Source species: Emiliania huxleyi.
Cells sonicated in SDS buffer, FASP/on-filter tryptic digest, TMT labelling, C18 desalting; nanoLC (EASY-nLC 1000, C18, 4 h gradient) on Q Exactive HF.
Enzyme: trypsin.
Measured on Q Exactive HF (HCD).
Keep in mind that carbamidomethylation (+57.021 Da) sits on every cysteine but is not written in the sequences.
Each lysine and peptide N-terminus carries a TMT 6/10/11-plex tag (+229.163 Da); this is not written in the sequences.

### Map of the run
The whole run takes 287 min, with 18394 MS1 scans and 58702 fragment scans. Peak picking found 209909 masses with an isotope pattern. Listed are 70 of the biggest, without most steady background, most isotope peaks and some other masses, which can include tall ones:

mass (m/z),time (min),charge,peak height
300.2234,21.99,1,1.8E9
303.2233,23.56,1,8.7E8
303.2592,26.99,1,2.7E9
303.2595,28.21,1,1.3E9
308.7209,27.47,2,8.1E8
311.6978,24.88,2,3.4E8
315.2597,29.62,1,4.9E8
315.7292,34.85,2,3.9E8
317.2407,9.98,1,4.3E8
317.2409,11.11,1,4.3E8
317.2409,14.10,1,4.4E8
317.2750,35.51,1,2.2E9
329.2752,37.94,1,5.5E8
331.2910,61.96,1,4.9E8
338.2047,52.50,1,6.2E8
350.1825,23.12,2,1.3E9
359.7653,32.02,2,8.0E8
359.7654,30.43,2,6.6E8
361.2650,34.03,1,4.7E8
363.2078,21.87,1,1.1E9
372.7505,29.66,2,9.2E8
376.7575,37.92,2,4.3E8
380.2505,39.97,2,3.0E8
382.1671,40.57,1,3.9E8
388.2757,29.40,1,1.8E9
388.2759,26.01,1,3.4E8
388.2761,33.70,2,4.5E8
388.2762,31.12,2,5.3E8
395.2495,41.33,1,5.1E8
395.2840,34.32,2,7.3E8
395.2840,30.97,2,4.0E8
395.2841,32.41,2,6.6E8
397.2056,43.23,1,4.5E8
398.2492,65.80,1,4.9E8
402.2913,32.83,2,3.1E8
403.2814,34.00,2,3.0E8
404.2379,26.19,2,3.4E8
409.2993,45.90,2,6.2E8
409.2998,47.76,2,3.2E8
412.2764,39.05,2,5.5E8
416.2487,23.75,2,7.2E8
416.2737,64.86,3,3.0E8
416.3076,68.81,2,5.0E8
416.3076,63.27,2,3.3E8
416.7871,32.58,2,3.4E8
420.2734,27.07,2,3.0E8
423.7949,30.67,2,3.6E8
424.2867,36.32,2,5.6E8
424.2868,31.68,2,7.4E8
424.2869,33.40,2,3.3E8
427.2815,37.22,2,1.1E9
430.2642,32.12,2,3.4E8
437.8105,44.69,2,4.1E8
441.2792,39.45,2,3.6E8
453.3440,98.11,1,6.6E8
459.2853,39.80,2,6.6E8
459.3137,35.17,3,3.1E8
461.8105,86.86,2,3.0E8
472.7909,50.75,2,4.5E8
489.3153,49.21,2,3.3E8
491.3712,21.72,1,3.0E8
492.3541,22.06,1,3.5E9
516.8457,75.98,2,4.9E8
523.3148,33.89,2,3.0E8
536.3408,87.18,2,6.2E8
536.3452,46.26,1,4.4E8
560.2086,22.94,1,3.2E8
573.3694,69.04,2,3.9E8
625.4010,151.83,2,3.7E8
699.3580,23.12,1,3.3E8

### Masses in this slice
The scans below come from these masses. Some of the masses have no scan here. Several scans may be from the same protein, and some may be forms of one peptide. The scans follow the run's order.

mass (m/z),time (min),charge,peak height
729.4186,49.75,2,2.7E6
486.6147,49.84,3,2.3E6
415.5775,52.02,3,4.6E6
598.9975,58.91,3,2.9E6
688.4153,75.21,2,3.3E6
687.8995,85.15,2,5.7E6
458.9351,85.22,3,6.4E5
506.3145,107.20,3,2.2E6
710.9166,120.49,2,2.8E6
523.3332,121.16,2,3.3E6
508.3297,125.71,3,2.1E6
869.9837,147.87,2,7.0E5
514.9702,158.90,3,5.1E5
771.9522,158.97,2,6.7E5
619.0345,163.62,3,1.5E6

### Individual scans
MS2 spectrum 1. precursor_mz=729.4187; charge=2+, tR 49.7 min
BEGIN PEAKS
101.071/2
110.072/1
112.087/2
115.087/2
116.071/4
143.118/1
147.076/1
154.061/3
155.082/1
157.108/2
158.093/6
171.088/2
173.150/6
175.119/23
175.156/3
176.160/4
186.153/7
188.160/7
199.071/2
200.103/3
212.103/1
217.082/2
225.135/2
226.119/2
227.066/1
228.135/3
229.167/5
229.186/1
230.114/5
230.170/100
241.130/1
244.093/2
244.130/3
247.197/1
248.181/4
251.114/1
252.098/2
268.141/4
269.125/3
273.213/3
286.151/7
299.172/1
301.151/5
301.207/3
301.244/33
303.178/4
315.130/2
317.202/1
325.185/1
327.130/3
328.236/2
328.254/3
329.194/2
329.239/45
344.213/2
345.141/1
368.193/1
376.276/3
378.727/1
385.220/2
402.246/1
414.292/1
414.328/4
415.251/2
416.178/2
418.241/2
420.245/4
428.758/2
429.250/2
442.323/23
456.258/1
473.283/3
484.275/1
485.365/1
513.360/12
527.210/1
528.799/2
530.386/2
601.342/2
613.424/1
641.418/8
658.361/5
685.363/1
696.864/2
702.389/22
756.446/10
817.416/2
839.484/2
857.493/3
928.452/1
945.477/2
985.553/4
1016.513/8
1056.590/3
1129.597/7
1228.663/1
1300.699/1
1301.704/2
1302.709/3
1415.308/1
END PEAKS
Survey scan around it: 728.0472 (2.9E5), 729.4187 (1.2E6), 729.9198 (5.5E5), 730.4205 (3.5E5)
Proposed peptides:
- VIAQDTQAVQR - 0.99
Source protein: AP-1 complex subunit gamma (AP1G-2, R1DMV8)
What each peak is: 101.071 imm. Q, 112.087 imm. R-NH3, 157.108 y1-H2O+, 158.093 y1-NH3+, 175.119 y1+, 199.071 int(DT-H2O), 200.103 int(AQ), 212.103 int(TQ-H2O), 217.082 int(DT), 228.135 int(VQ), 230.114 int(TQ), 230.170 cleaved tag, 244.093 int(QD), 286.151 y2-NH3+, 299.172 int(QAV), 301.151 int(TQA), 301.244 a1+, 303.178 y2+, 315.130 int(AQD), 327.130 int(QDT-H2O), 329.239 b1+, 345.141 int(QDT), 385.220 y3-NH3+, 402.246 y3+, 414.328 a2+, 416.178 int(AQDT), 442.323 b2+, 456.258 y4-NH3+, 473.283 y4+, 485.365 a3+, 513.360 b3+, 601.342 y5+, 613.424 a4+, 641.418 b4+, 685.363 y6-NH3+, 702.389 y6+, 756.446 b5+, 817.416 y7+, 839.484 b6-H2O+, 857.493 b6+, 928.452 y8-NH3+, 945.477 y8+, 985.553 b7+, 1016.513 y9+, 1056.590 b8+, 1129.597 y10+

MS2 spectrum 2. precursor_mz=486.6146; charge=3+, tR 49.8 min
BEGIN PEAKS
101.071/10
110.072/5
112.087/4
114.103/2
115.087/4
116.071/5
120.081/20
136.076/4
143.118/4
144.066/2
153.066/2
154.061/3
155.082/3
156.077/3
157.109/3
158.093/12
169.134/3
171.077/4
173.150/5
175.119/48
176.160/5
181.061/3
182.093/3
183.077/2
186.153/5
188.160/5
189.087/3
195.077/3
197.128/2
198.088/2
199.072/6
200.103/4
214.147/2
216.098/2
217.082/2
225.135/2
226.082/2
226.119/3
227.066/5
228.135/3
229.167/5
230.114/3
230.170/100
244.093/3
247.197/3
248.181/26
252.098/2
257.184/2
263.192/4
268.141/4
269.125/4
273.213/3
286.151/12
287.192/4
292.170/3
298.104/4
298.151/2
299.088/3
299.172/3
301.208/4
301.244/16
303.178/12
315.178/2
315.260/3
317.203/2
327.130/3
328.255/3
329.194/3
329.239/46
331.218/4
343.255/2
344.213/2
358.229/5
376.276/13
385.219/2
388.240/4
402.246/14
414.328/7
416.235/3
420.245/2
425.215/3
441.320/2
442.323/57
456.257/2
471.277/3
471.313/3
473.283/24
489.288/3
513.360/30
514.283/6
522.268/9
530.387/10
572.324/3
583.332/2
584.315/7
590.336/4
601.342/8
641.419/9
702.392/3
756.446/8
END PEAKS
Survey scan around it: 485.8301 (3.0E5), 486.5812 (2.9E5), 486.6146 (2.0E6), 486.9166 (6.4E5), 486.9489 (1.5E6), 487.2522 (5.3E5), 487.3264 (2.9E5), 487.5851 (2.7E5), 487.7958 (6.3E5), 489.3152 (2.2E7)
Same neutral mass as scan 1, at another charge and at about the same time. The peaks in common include scan 1's b4+, b5+, y1+, y2+, y3+, y4+, y5+ and y6+.
Proposed peptides:
- VIAQDTQAVQR - 0.99
Source protein: AP-1 complex subunit gamma (AP1G-2, R1DMV8)
What each peak is: 101.071 imm. Q, 112.087 imm. R-NH3, 157.109 y1-H2O+, 158.093 y1-NH3+, 175.119 y1+, 189.087 int(DT-CO), 199.072 int(DT-H2O), 200.103 int(AQ), 216.098 int(QD-CO), 217.082 int(DT), 228.135 int(VQ), 230.114 int(TQ), 230.170 cleaved tag, 244.093 int(QD), 286.151 y2-NH3+, 299.172 int(QAV), 301.244 a1+, 303.178 y2+, 329.239 b1+, 385.219 y3-NH3+, 402.246 y3+, 414.328 a2+, 442.323 b2+, 456.257 y4-NH3+, 473.283 y4+, 513.360 b3+, 584.315 y5-NH3+, 601.342 y5+, 641.419 b4+, 702.392 y6+, 756.446 b5+

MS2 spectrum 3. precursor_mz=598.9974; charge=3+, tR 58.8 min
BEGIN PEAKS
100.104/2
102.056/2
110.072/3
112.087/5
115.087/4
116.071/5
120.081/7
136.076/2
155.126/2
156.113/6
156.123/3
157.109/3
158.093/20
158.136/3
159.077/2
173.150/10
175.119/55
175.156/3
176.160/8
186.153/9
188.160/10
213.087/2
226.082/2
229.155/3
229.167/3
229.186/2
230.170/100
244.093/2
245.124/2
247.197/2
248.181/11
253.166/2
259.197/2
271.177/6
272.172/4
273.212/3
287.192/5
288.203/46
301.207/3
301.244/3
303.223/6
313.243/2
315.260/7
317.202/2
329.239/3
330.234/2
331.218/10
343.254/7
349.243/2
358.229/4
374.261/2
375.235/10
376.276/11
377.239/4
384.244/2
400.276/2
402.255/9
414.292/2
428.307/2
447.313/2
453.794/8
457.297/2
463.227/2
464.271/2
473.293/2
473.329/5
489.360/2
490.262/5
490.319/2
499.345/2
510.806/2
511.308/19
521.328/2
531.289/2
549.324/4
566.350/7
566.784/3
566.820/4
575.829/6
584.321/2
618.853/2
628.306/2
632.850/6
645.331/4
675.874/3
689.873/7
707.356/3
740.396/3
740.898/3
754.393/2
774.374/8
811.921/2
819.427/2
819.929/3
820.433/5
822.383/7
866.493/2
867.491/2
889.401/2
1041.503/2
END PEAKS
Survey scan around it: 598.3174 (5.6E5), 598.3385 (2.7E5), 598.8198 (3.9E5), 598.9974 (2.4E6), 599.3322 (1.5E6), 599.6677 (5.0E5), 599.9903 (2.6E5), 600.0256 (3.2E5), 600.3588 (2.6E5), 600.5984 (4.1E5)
Proposed peptides:
- TAFKDENNELR - 0.99
Source protein: AP-1 complex subunit gamma (AP1G-2, R1DMV8)
What each peak is: 102.056 imm. E, 112.087 imm. R-NH3, 120.081 imm. F, 157.109 y1-H2O+, 158.093 y1-NH3+, 175.119 y1+, 230.170 cleaved tag, 271.177 y2-NH3+, 288.203 y2+, 303.223 a1+, 331.218 b1+, 374.261 a2+, 384.244 b2-H2O+, 402.255 b2+, 453.794 b4++, 511.308 b5++, 521.328 a3+, 531.289 y4+, 549.324 b3+, 566.820 b6-H2O++, 575.829 b6++, 628.306 y5-NH3+, 632.850 b7++, 645.331 y5+, 689.873 b8++, 754.393 b9++, 774.374 y6+, 889.401 y7+

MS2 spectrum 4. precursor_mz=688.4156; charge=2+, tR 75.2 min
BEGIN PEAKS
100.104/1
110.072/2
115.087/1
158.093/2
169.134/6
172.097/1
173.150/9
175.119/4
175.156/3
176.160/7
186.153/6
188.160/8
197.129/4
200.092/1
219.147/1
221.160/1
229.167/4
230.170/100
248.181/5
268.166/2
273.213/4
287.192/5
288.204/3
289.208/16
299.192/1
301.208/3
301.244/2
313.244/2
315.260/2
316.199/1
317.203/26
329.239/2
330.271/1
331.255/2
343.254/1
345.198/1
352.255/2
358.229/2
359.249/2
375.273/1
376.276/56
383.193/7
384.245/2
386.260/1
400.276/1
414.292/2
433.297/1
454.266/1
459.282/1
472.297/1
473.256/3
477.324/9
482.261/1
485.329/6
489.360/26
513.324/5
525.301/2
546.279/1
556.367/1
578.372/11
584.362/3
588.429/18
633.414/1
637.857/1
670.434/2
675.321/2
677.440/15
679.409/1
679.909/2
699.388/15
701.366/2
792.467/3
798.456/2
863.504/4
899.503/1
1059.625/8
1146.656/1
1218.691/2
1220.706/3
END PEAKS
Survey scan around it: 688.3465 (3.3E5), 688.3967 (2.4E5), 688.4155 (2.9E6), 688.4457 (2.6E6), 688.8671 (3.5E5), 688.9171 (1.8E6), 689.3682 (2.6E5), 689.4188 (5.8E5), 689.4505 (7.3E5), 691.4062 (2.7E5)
Proposed peptides:
- SPVADVTTK - 0.99
Source protein: AP-1 complex subunit gamma (AP1G-2, R1DMV8)
What each peak is: 230.170 cleaved tag, 268.166 int(PVA), 289.208 a1+, 317.203 b1+, 359.249 y1-NH3+, 376.276 y1+, 383.193 int(PVAD), 386.260 a2+, 477.324 y2+, 482.261 int(PVADV), 485.329 a3+, 513.324 b3+, 556.367 a4+, 578.372 y3+, 584.362 b4+, 677.440 y4+, 679.409 p-H2O++, 679.909 p-H2O++ iso1, 699.388 b5+, 792.467 y5+, 798.456 b6+, 863.504 y6+, 899.503 b7+, 1059.625 y8+

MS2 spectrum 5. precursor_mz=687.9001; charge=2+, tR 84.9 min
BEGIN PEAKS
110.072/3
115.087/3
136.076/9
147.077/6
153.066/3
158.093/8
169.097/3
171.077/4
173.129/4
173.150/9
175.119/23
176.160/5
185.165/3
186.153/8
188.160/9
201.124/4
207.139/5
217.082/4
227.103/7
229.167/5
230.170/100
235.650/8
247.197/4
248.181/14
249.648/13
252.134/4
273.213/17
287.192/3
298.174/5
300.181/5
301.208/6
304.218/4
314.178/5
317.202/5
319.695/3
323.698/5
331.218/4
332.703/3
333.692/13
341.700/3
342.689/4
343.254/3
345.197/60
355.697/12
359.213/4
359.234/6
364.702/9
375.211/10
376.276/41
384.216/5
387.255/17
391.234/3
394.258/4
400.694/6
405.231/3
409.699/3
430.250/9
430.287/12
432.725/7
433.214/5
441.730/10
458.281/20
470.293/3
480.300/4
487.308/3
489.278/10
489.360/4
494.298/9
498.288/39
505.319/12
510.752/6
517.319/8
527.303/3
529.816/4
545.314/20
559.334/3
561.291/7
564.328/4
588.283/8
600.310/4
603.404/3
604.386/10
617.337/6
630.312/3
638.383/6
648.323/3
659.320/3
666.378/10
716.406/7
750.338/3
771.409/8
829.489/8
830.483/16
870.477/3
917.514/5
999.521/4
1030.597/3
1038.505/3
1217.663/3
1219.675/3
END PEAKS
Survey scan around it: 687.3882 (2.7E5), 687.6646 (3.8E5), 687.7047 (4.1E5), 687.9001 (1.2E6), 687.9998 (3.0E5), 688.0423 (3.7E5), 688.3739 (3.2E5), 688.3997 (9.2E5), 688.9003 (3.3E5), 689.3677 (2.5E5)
Proposed peptides:
- DLSPEVEK - 0.99
Source protein: AP-1 complex subunit gamma (AP1G-2, R1DMV8)
What each peak is: 230.170 cleaved tag, 298.174 int(LSP), 317.202 a1+, 345.197 b1+, 376.276 y1+, 430.287 a2+, 458.281 b2+, 487.308 y2-H2O+, 505.319 y2+, 517.319 a3+, 527.303 b3-H2O+, 545.314 b3+, 604.386 y3+, 716.406 y4-NH3+, 771.409 b5+, 830.483 y5+, 870.477 b6+, 917.514 y6+, 999.521 b7+, 1030.597 y7+

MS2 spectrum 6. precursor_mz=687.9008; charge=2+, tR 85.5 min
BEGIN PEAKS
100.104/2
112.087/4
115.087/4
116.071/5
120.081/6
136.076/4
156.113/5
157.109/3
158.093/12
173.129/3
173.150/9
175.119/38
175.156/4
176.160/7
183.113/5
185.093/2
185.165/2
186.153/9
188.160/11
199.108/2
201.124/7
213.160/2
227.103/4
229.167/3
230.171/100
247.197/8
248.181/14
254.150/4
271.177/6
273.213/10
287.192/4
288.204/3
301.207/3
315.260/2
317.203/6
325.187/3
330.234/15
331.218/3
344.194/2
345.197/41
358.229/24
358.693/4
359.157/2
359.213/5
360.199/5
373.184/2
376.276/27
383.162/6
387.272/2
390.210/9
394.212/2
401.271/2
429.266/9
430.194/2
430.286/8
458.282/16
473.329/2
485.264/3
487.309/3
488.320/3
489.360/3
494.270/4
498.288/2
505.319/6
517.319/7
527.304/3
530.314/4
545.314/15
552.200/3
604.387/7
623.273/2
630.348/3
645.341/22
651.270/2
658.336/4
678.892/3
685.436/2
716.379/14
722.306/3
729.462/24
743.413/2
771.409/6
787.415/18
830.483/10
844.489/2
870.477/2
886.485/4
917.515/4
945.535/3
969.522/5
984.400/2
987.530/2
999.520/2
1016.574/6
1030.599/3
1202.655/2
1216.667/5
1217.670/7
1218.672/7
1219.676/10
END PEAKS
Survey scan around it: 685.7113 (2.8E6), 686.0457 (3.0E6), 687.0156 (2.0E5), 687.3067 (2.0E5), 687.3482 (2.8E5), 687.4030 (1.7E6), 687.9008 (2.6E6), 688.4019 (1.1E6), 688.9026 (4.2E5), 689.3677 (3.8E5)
Proposed peptides:
- QATDAAVTVLR isolated at M+1 - 0.90
What each peak is: 112.087 imm. R-NH3, 157.109 y1-H2O+, 158.093 y1-NH3+, 175.119 y1+, 230.171 cleaved tag, 271.177 y2-NH3+, 288.204 y2+, 330.234 a1+, 358.229 b1+, 359.157 int(ATDA), 387.272 y3+, 401.271 a2+, 429.266 b2+, 488.320 y4+, 530.314 b3+, 645.341 b4+, 678.892 p-NH3++, 716.379 b5+, 729.462 y7+, 787.415 b6+, 844.489 y8+, 886.485 b7+, 945.535 y9+, 969.522 b8-H2O+, 987.530 b8+, 1016.574 y10+
Another precursor seems to contribute: DLSPEVEK (2+, m/z 687.90): 376.276 y1+, 458.282 b2+, 505.319 y2+, 545.314 b3+, 604.387 y3+, 771.409 b5+, 830.483 y5+, 870.477 b6+, 917.515 y6+, 999.520 b7+, 1030.599 y7+

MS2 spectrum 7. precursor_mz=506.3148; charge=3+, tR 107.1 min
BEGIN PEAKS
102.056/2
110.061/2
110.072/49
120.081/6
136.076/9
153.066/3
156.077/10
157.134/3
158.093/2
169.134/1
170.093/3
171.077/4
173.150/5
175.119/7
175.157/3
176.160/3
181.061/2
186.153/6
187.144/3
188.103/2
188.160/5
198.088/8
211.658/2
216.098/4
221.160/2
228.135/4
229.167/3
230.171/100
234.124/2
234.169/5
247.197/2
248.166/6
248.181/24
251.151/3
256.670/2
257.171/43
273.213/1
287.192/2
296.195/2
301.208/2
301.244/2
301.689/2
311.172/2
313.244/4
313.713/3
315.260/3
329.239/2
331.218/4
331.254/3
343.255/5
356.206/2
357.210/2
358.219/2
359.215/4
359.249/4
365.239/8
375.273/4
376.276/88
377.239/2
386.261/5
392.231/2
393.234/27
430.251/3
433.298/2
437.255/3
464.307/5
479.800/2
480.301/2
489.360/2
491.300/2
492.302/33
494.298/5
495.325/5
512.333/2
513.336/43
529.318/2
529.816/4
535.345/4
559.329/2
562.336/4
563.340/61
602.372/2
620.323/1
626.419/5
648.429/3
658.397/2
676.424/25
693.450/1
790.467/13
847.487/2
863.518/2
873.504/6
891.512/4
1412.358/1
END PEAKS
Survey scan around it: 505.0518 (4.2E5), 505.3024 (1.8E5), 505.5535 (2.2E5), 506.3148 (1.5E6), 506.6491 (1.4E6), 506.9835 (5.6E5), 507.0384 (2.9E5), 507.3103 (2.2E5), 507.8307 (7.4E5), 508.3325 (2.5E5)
Proposed peptides:
- YVALNTLHK - 0.99
Source protein: AP-1 complex subunit gamma (AP1G-2, R1DMV8)
What each peak is: 110.072 imm. H, 136.076 imm. Y, 188.103 int(NT-CO), 198.088 int(NT-H2O), 216.098 int(NT), 228.135 int(LN), 230.171 cleaved tag, 251.151 int(LH), 257.171 y2++, 313.713 y3++, 359.249 y1-NH3+, 365.239 a1+, 376.276 y1+, 393.234 b1+, 464.307 a2+, 492.302 b2+, 495.325 y2-H2O+, 513.336 y2+, 535.345 a3+, 563.340 b3+, 626.419 y3+, 648.429 a4+, 676.424 b4+, 790.467 b5+, 863.518 a6+, 873.504 b6-H2O+, 891.512 b6+

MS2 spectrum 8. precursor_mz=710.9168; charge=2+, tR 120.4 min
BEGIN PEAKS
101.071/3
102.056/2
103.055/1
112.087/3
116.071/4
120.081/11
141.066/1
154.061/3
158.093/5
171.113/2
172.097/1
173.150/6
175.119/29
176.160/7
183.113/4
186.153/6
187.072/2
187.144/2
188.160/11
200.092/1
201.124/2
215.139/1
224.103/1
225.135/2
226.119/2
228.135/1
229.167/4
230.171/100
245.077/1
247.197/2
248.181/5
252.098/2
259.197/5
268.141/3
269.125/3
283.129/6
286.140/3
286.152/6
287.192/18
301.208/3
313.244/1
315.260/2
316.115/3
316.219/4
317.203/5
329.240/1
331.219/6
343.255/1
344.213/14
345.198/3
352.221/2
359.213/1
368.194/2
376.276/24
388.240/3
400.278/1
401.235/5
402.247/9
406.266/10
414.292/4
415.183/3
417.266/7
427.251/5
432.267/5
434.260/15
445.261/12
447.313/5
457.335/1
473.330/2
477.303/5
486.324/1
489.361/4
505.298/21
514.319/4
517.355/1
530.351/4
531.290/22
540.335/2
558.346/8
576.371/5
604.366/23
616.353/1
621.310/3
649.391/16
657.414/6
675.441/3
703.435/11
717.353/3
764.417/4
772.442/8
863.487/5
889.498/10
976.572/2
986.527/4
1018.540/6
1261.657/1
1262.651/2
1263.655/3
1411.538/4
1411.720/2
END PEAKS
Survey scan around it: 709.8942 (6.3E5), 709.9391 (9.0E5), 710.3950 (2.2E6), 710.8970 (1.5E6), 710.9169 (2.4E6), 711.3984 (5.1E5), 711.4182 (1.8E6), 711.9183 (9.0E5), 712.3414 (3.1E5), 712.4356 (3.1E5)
Proposed peptides:
- NTIVDCLK - 0.99
Source protein: AP-1 complex subunit gamma (AP1G-2, R1DMV8)
What each peak is: 230.171 cleaved tag, 316.219 a1+, 344.213 b1+, 376.276 y1+, 417.266 a2+, 427.251 b2-H2O+, 445.261 b2+, 489.361 y2+, 530.351 a3+, 540.335 b3-H2O+, 558.346 b3+, 649.391 y3+, 657.414 b4+, 764.417 y4+, 772.442 b5+, 863.487 y5+, 976.572 y6+
Another precursor seems to contribute: GFAVVADEVQR (2+, m/z 710.40): 175.119 y1+, 402.247 y3+, 434.260 b2+, 505.298 b3+, 531.290 y4+, 604.366 b4+, 703.435 b5+, 717.353 y6+, 889.498 b7+, 986.527 y9+, 1018.540 b8+

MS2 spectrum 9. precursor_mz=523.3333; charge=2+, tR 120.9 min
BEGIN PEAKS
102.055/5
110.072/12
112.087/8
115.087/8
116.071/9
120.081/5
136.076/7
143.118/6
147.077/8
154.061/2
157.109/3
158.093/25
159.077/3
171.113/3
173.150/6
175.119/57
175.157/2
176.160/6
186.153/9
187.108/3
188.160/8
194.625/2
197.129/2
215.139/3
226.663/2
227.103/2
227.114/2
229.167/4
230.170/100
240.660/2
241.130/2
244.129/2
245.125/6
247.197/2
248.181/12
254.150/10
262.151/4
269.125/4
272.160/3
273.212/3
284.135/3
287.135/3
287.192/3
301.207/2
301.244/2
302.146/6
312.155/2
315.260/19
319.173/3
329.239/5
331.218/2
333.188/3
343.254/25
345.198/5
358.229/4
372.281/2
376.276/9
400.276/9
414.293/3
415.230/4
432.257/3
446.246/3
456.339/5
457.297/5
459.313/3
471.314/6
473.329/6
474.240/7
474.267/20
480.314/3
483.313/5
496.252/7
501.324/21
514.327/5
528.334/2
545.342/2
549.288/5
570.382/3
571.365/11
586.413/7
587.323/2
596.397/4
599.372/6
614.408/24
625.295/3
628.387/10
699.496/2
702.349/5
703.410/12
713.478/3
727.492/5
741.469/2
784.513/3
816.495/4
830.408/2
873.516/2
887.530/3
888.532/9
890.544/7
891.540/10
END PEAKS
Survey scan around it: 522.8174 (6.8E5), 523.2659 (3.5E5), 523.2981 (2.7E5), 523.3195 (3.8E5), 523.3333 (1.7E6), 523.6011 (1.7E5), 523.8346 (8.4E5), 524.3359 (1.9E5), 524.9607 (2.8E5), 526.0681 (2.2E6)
Proposed peptides:
- IGTLLGSR - 0.98
Source protein: AP-1 complex subunit gamma (AP1G-2, R1DMV8)
What each peak is: 112.087 imm. R-NH3, 157.109 y1-H2O+, 158.093 y1-NH3+, 175.119 y1+, 230.170 cleaved tag, 245.125 y2-NH3+, 254.150 int(GTL-H2O), 262.151 y2+, 272.160 int(GTL), 302.146 y3-NH3+, 315.260 a1+, 319.173 y3+, 343.254 b1+, 372.281 a2+, 400.276 b2+, 415.230 y4-NH3+, 432.257 y4+, 473.329 a3+, 483.313 b3-H2O+, 501.324 b3+, 514.327 p-H2O++, 545.342 y5+, 586.413 a4+, 596.397 b4-H2O+, 614.408 b4+, 699.496 a5+, 703.410 y7+, 727.492 b5+, 784.513 b6+

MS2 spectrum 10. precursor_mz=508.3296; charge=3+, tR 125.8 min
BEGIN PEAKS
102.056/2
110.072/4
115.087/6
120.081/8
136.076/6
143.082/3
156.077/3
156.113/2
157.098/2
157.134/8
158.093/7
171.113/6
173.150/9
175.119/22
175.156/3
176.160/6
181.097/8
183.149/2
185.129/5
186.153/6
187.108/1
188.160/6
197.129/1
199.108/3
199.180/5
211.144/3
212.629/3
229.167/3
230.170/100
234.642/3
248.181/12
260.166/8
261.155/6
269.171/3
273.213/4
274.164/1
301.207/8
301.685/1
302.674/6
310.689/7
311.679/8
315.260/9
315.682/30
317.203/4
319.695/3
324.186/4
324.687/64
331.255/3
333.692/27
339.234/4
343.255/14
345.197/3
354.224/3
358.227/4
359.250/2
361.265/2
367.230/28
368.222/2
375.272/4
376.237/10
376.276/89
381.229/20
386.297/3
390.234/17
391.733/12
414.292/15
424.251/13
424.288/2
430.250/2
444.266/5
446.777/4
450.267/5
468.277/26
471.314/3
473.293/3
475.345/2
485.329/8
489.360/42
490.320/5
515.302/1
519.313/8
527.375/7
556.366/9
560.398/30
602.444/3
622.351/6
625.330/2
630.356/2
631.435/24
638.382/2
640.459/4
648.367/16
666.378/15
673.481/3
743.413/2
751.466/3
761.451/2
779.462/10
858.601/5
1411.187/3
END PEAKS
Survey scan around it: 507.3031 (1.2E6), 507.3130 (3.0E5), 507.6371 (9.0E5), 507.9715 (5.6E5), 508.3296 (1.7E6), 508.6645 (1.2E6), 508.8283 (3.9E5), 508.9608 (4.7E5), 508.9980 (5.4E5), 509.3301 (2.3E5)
Proposed peptides:
- HTPTLIAALK - 0.99
Source protein: AP-1 complex subunit gamma (AP1G-2, R1DMV8)
What each peak is: 110.072 imm. H, 115.087 int(AA-CO), 143.082 int(AA), 157.134 int(IA-CO), 171.113 int(TP-CO), 181.097 int(TP-H2O), 185.129 int(IA), 199.108 int(TP), 230.170 cleaved tag, 234.642 b2++, 274.164 b3-H2O++, 324.687 b4-H2O++, 333.692 b4++, 339.234 a1+, 359.250 y1-NH3+, 367.230 b1+, 376.276 y1+, 381.229 b5-H2O++, 390.234 b5++, 446.777 b6++, 450.267 b2-H2O+, 468.277 b2+, 471.314 y7-NH3++, 473.293 b7-H2O++, 489.360 y2+, 560.398 y3+, 631.435 y4+, 638.382 a4+, 648.367 b4-H2O+, 666.378 b4+, 751.466 a5+, 761.451 b5-H2O+, 779.462 b5+

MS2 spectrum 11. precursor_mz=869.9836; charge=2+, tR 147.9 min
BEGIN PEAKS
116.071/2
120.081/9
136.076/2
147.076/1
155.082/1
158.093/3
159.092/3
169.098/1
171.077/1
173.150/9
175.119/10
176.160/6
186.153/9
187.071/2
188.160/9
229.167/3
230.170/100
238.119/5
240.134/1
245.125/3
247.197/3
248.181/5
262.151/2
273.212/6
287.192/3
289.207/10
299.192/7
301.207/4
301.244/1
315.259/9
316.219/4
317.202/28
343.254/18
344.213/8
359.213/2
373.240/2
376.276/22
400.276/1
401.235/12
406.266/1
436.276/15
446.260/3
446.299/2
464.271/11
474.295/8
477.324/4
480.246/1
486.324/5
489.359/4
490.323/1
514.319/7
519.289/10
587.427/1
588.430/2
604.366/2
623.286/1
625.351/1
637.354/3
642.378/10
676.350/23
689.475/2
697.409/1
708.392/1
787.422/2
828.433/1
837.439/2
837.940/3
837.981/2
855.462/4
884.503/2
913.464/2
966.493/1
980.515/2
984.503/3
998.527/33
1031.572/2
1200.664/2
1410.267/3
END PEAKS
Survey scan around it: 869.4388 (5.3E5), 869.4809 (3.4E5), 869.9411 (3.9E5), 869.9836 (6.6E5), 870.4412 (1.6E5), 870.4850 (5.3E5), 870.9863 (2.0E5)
Proposed peptides:
- NGLQIEFACTK - 0.99
Source protein: AP-1 complex subunit gamma (AP1G-2, R1DMV8)
What each peak is: 120.081 imm. F, 230.170 cleaved tag, 316.219 a1+, 344.213 b1+, 373.240 a2+, 376.276 y1+, 401.235 b2+, 477.324 y2+, 486.324 a3+, 514.319 b3+, 625.351 b4-NH3+, 637.354 y3+, 642.378 b4+, 708.392 y4+, 855.462 y5+, 884.503 b6+, 966.493 y6-H2O+, 984.503 y6+, 1031.572 b7+

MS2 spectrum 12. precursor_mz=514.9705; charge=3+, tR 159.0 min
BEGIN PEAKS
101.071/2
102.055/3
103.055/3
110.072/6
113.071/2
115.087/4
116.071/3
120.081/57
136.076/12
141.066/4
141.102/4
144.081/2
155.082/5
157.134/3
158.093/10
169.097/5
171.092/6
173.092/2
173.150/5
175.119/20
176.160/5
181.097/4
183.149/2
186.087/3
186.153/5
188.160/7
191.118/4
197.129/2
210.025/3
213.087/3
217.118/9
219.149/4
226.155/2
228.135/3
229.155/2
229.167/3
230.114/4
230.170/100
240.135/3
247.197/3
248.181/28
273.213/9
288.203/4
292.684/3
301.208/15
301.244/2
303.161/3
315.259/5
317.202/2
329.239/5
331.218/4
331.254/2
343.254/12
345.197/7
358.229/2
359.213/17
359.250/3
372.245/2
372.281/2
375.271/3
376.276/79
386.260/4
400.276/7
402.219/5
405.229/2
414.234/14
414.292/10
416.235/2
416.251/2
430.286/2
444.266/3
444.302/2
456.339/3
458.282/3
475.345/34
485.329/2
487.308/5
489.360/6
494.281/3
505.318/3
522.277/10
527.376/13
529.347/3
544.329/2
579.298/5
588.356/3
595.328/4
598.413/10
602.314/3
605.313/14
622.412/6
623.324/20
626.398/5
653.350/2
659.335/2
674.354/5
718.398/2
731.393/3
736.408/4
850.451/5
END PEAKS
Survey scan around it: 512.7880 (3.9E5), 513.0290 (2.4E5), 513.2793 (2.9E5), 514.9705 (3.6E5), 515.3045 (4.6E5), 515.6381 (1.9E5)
Proposed peptides:
- EYTINAFVK - 0.99
Source protein: AP-1 complex subunit gamma (AP1G-2, R1DMV8)
What each peak is: 102.055 imm. E, 120.081 imm. F, 136.076 imm. Y, 230.170 cleaved tag, 331.218 a1+, 359.213 b1+, 359.250 y1-NH3+, 376.276 y1+, 475.345 y2+, 494.281 a2+, 522.277 b2+, 595.328 a3+, 605.313 b3-H2O+, 622.412 y3+, 623.324 b3+, 718.398 b4-H2O+, 736.408 b4+, 850.451 b5+

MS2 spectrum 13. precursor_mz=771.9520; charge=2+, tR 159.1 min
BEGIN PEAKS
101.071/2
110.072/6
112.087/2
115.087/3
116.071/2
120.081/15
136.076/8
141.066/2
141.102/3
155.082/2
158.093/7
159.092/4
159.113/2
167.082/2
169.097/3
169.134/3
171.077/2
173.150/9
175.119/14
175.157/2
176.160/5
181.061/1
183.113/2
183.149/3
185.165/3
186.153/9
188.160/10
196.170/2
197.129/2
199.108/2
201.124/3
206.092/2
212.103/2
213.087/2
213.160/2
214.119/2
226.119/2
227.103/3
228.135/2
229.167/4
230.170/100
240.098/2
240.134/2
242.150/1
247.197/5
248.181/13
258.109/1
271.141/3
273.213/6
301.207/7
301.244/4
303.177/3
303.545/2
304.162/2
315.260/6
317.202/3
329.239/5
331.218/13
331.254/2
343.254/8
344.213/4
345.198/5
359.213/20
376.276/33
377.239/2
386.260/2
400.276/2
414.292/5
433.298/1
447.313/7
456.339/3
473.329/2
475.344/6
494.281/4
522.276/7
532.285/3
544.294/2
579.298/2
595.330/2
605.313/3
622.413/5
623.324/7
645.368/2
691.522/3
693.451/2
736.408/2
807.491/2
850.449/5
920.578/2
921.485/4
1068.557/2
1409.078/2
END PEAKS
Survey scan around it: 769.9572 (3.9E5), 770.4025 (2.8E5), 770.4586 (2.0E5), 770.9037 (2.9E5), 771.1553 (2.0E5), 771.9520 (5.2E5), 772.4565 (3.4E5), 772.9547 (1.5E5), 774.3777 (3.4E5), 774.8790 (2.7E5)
The same neutral mass as scan 12, at another charge and at about the same time. Recurring here: that scan's b1+, b2+, b3+, b4+, b5+, y1+, y2+ and y3+.
Proposed peptides:
- EYTINAFVK - 0.99
Source protein: AP-1 complex subunit gamma (AP1G-2, R1DMV8)
What each peak is: 120.081 imm. F, 136.076 imm. Y, 230.170 cleaved tag, 331.218 a1+, 359.213 b1+, 376.276 y1+, 475.344 y2+, 494.281 a2+, 522.276 b2+, 595.330 a3+, 605.313 b3-H2O+, 622.413 y3+, 623.324 b3+, 693.451 y4+, 736.408 b4+, 807.491 y5+, 850.449 b5+, 920.578 y6+, 921.485 b6+, 1068.557 b7+

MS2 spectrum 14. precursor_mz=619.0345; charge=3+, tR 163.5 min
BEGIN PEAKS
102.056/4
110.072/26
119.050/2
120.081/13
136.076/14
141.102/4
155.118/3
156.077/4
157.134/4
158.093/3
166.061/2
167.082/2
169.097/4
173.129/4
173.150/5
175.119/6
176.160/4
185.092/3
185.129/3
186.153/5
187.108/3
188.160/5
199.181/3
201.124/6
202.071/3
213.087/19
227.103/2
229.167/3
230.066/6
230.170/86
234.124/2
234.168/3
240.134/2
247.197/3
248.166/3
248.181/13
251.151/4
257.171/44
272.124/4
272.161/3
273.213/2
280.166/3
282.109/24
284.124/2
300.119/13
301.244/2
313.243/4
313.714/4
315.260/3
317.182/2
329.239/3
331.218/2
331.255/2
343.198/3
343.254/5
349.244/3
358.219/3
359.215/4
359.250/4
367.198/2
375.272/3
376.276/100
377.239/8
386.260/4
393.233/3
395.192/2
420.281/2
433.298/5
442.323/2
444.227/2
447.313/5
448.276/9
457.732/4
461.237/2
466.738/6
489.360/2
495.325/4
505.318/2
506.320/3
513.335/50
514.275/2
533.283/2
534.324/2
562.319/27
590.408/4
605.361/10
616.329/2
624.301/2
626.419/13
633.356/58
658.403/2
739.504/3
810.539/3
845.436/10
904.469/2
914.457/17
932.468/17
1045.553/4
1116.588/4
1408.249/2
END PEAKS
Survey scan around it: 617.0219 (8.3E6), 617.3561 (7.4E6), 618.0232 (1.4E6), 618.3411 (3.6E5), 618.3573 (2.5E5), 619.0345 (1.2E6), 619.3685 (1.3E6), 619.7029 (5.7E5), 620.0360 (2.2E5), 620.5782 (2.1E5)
Proposed peptides:
- FANAPDSLALIHK - 0.99
Source protein: AP-1 complex subunit gamma (AP1G-2, R1DMV8)
What each peak is: 110.072 imm. H, 120.081 imm. F, 141.102 int(AP-CO), 157.134 int(LA-CO), 169.097 int(AP), 173.129 int(SL-CO), 185.092 int(PD-CO), 185.129 int(LA), 201.124 int(SL), 213.087 int(PD), 230.170 cleaved tag, 251.151 int(IH), 257.171 y2++, 272.161 int(SLA), 282.109 int(PDS-H2O), 284.124 int(APD), 300.119 int(PDS), 313.714 y3++, 349.244 a1+, 359.250 y1-NH3+, 376.276 y1+, 377.239 b1+, 420.281 a2+, 448.276 b2+, 495.325 y2-H2O+, 513.335 y2+, 534.324 a3+, 562.319 b3+, 605.361 a4+, 616.329 b4-NH3+, 626.419 y3+, 633.356 b4+, 739.504 y4+, 810.539 y5+, 845.436 b6+, 904.469 a7+, 914.457 b7-H2O+, 932.468 b7+, 1045.553 b8+, 1116.588 b9+

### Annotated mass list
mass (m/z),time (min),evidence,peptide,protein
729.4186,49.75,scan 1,VIAQDTQAVQR,AP1G-2
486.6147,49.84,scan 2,VIAQDTQAVQR,AP1G-2
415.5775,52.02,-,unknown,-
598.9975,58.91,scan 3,TAFKDENNELR,AP1G-2
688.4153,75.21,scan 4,SPVADVTTK,AP1G-2
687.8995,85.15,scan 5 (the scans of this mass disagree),DLSPEVEK,AP1G-2
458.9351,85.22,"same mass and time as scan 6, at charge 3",QATDAAVTVLR isolated at M+1,-
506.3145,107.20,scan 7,YVALNTLHK,AP1G-2
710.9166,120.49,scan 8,NTIVDCLK,AP1G-2
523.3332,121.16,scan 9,IGTLLGSR,AP1G-2
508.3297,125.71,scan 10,HTPTLIAALK,AP1G-2
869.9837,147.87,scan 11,NGLQIEFACTK,AP1G-2
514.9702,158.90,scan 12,EYTINAFVK,AP1G-2
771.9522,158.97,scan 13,EYTINAFVK,AP1G-2
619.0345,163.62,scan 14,FANAPDSLALIHK,AP1G-2

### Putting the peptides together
- Scans 1, 2, 3, 4, 5, 7, 8, 9, 10, 11, 12, 13 and 14: 11 peptides of AP-1 complex subunit gamma (AP1G-2, R1DMV8). These scans cover residues 34-44, 135-142, 177-184, 213-222, 324-343, 346-353, 513-530, 535-547 and 721-731 of its 830 residues.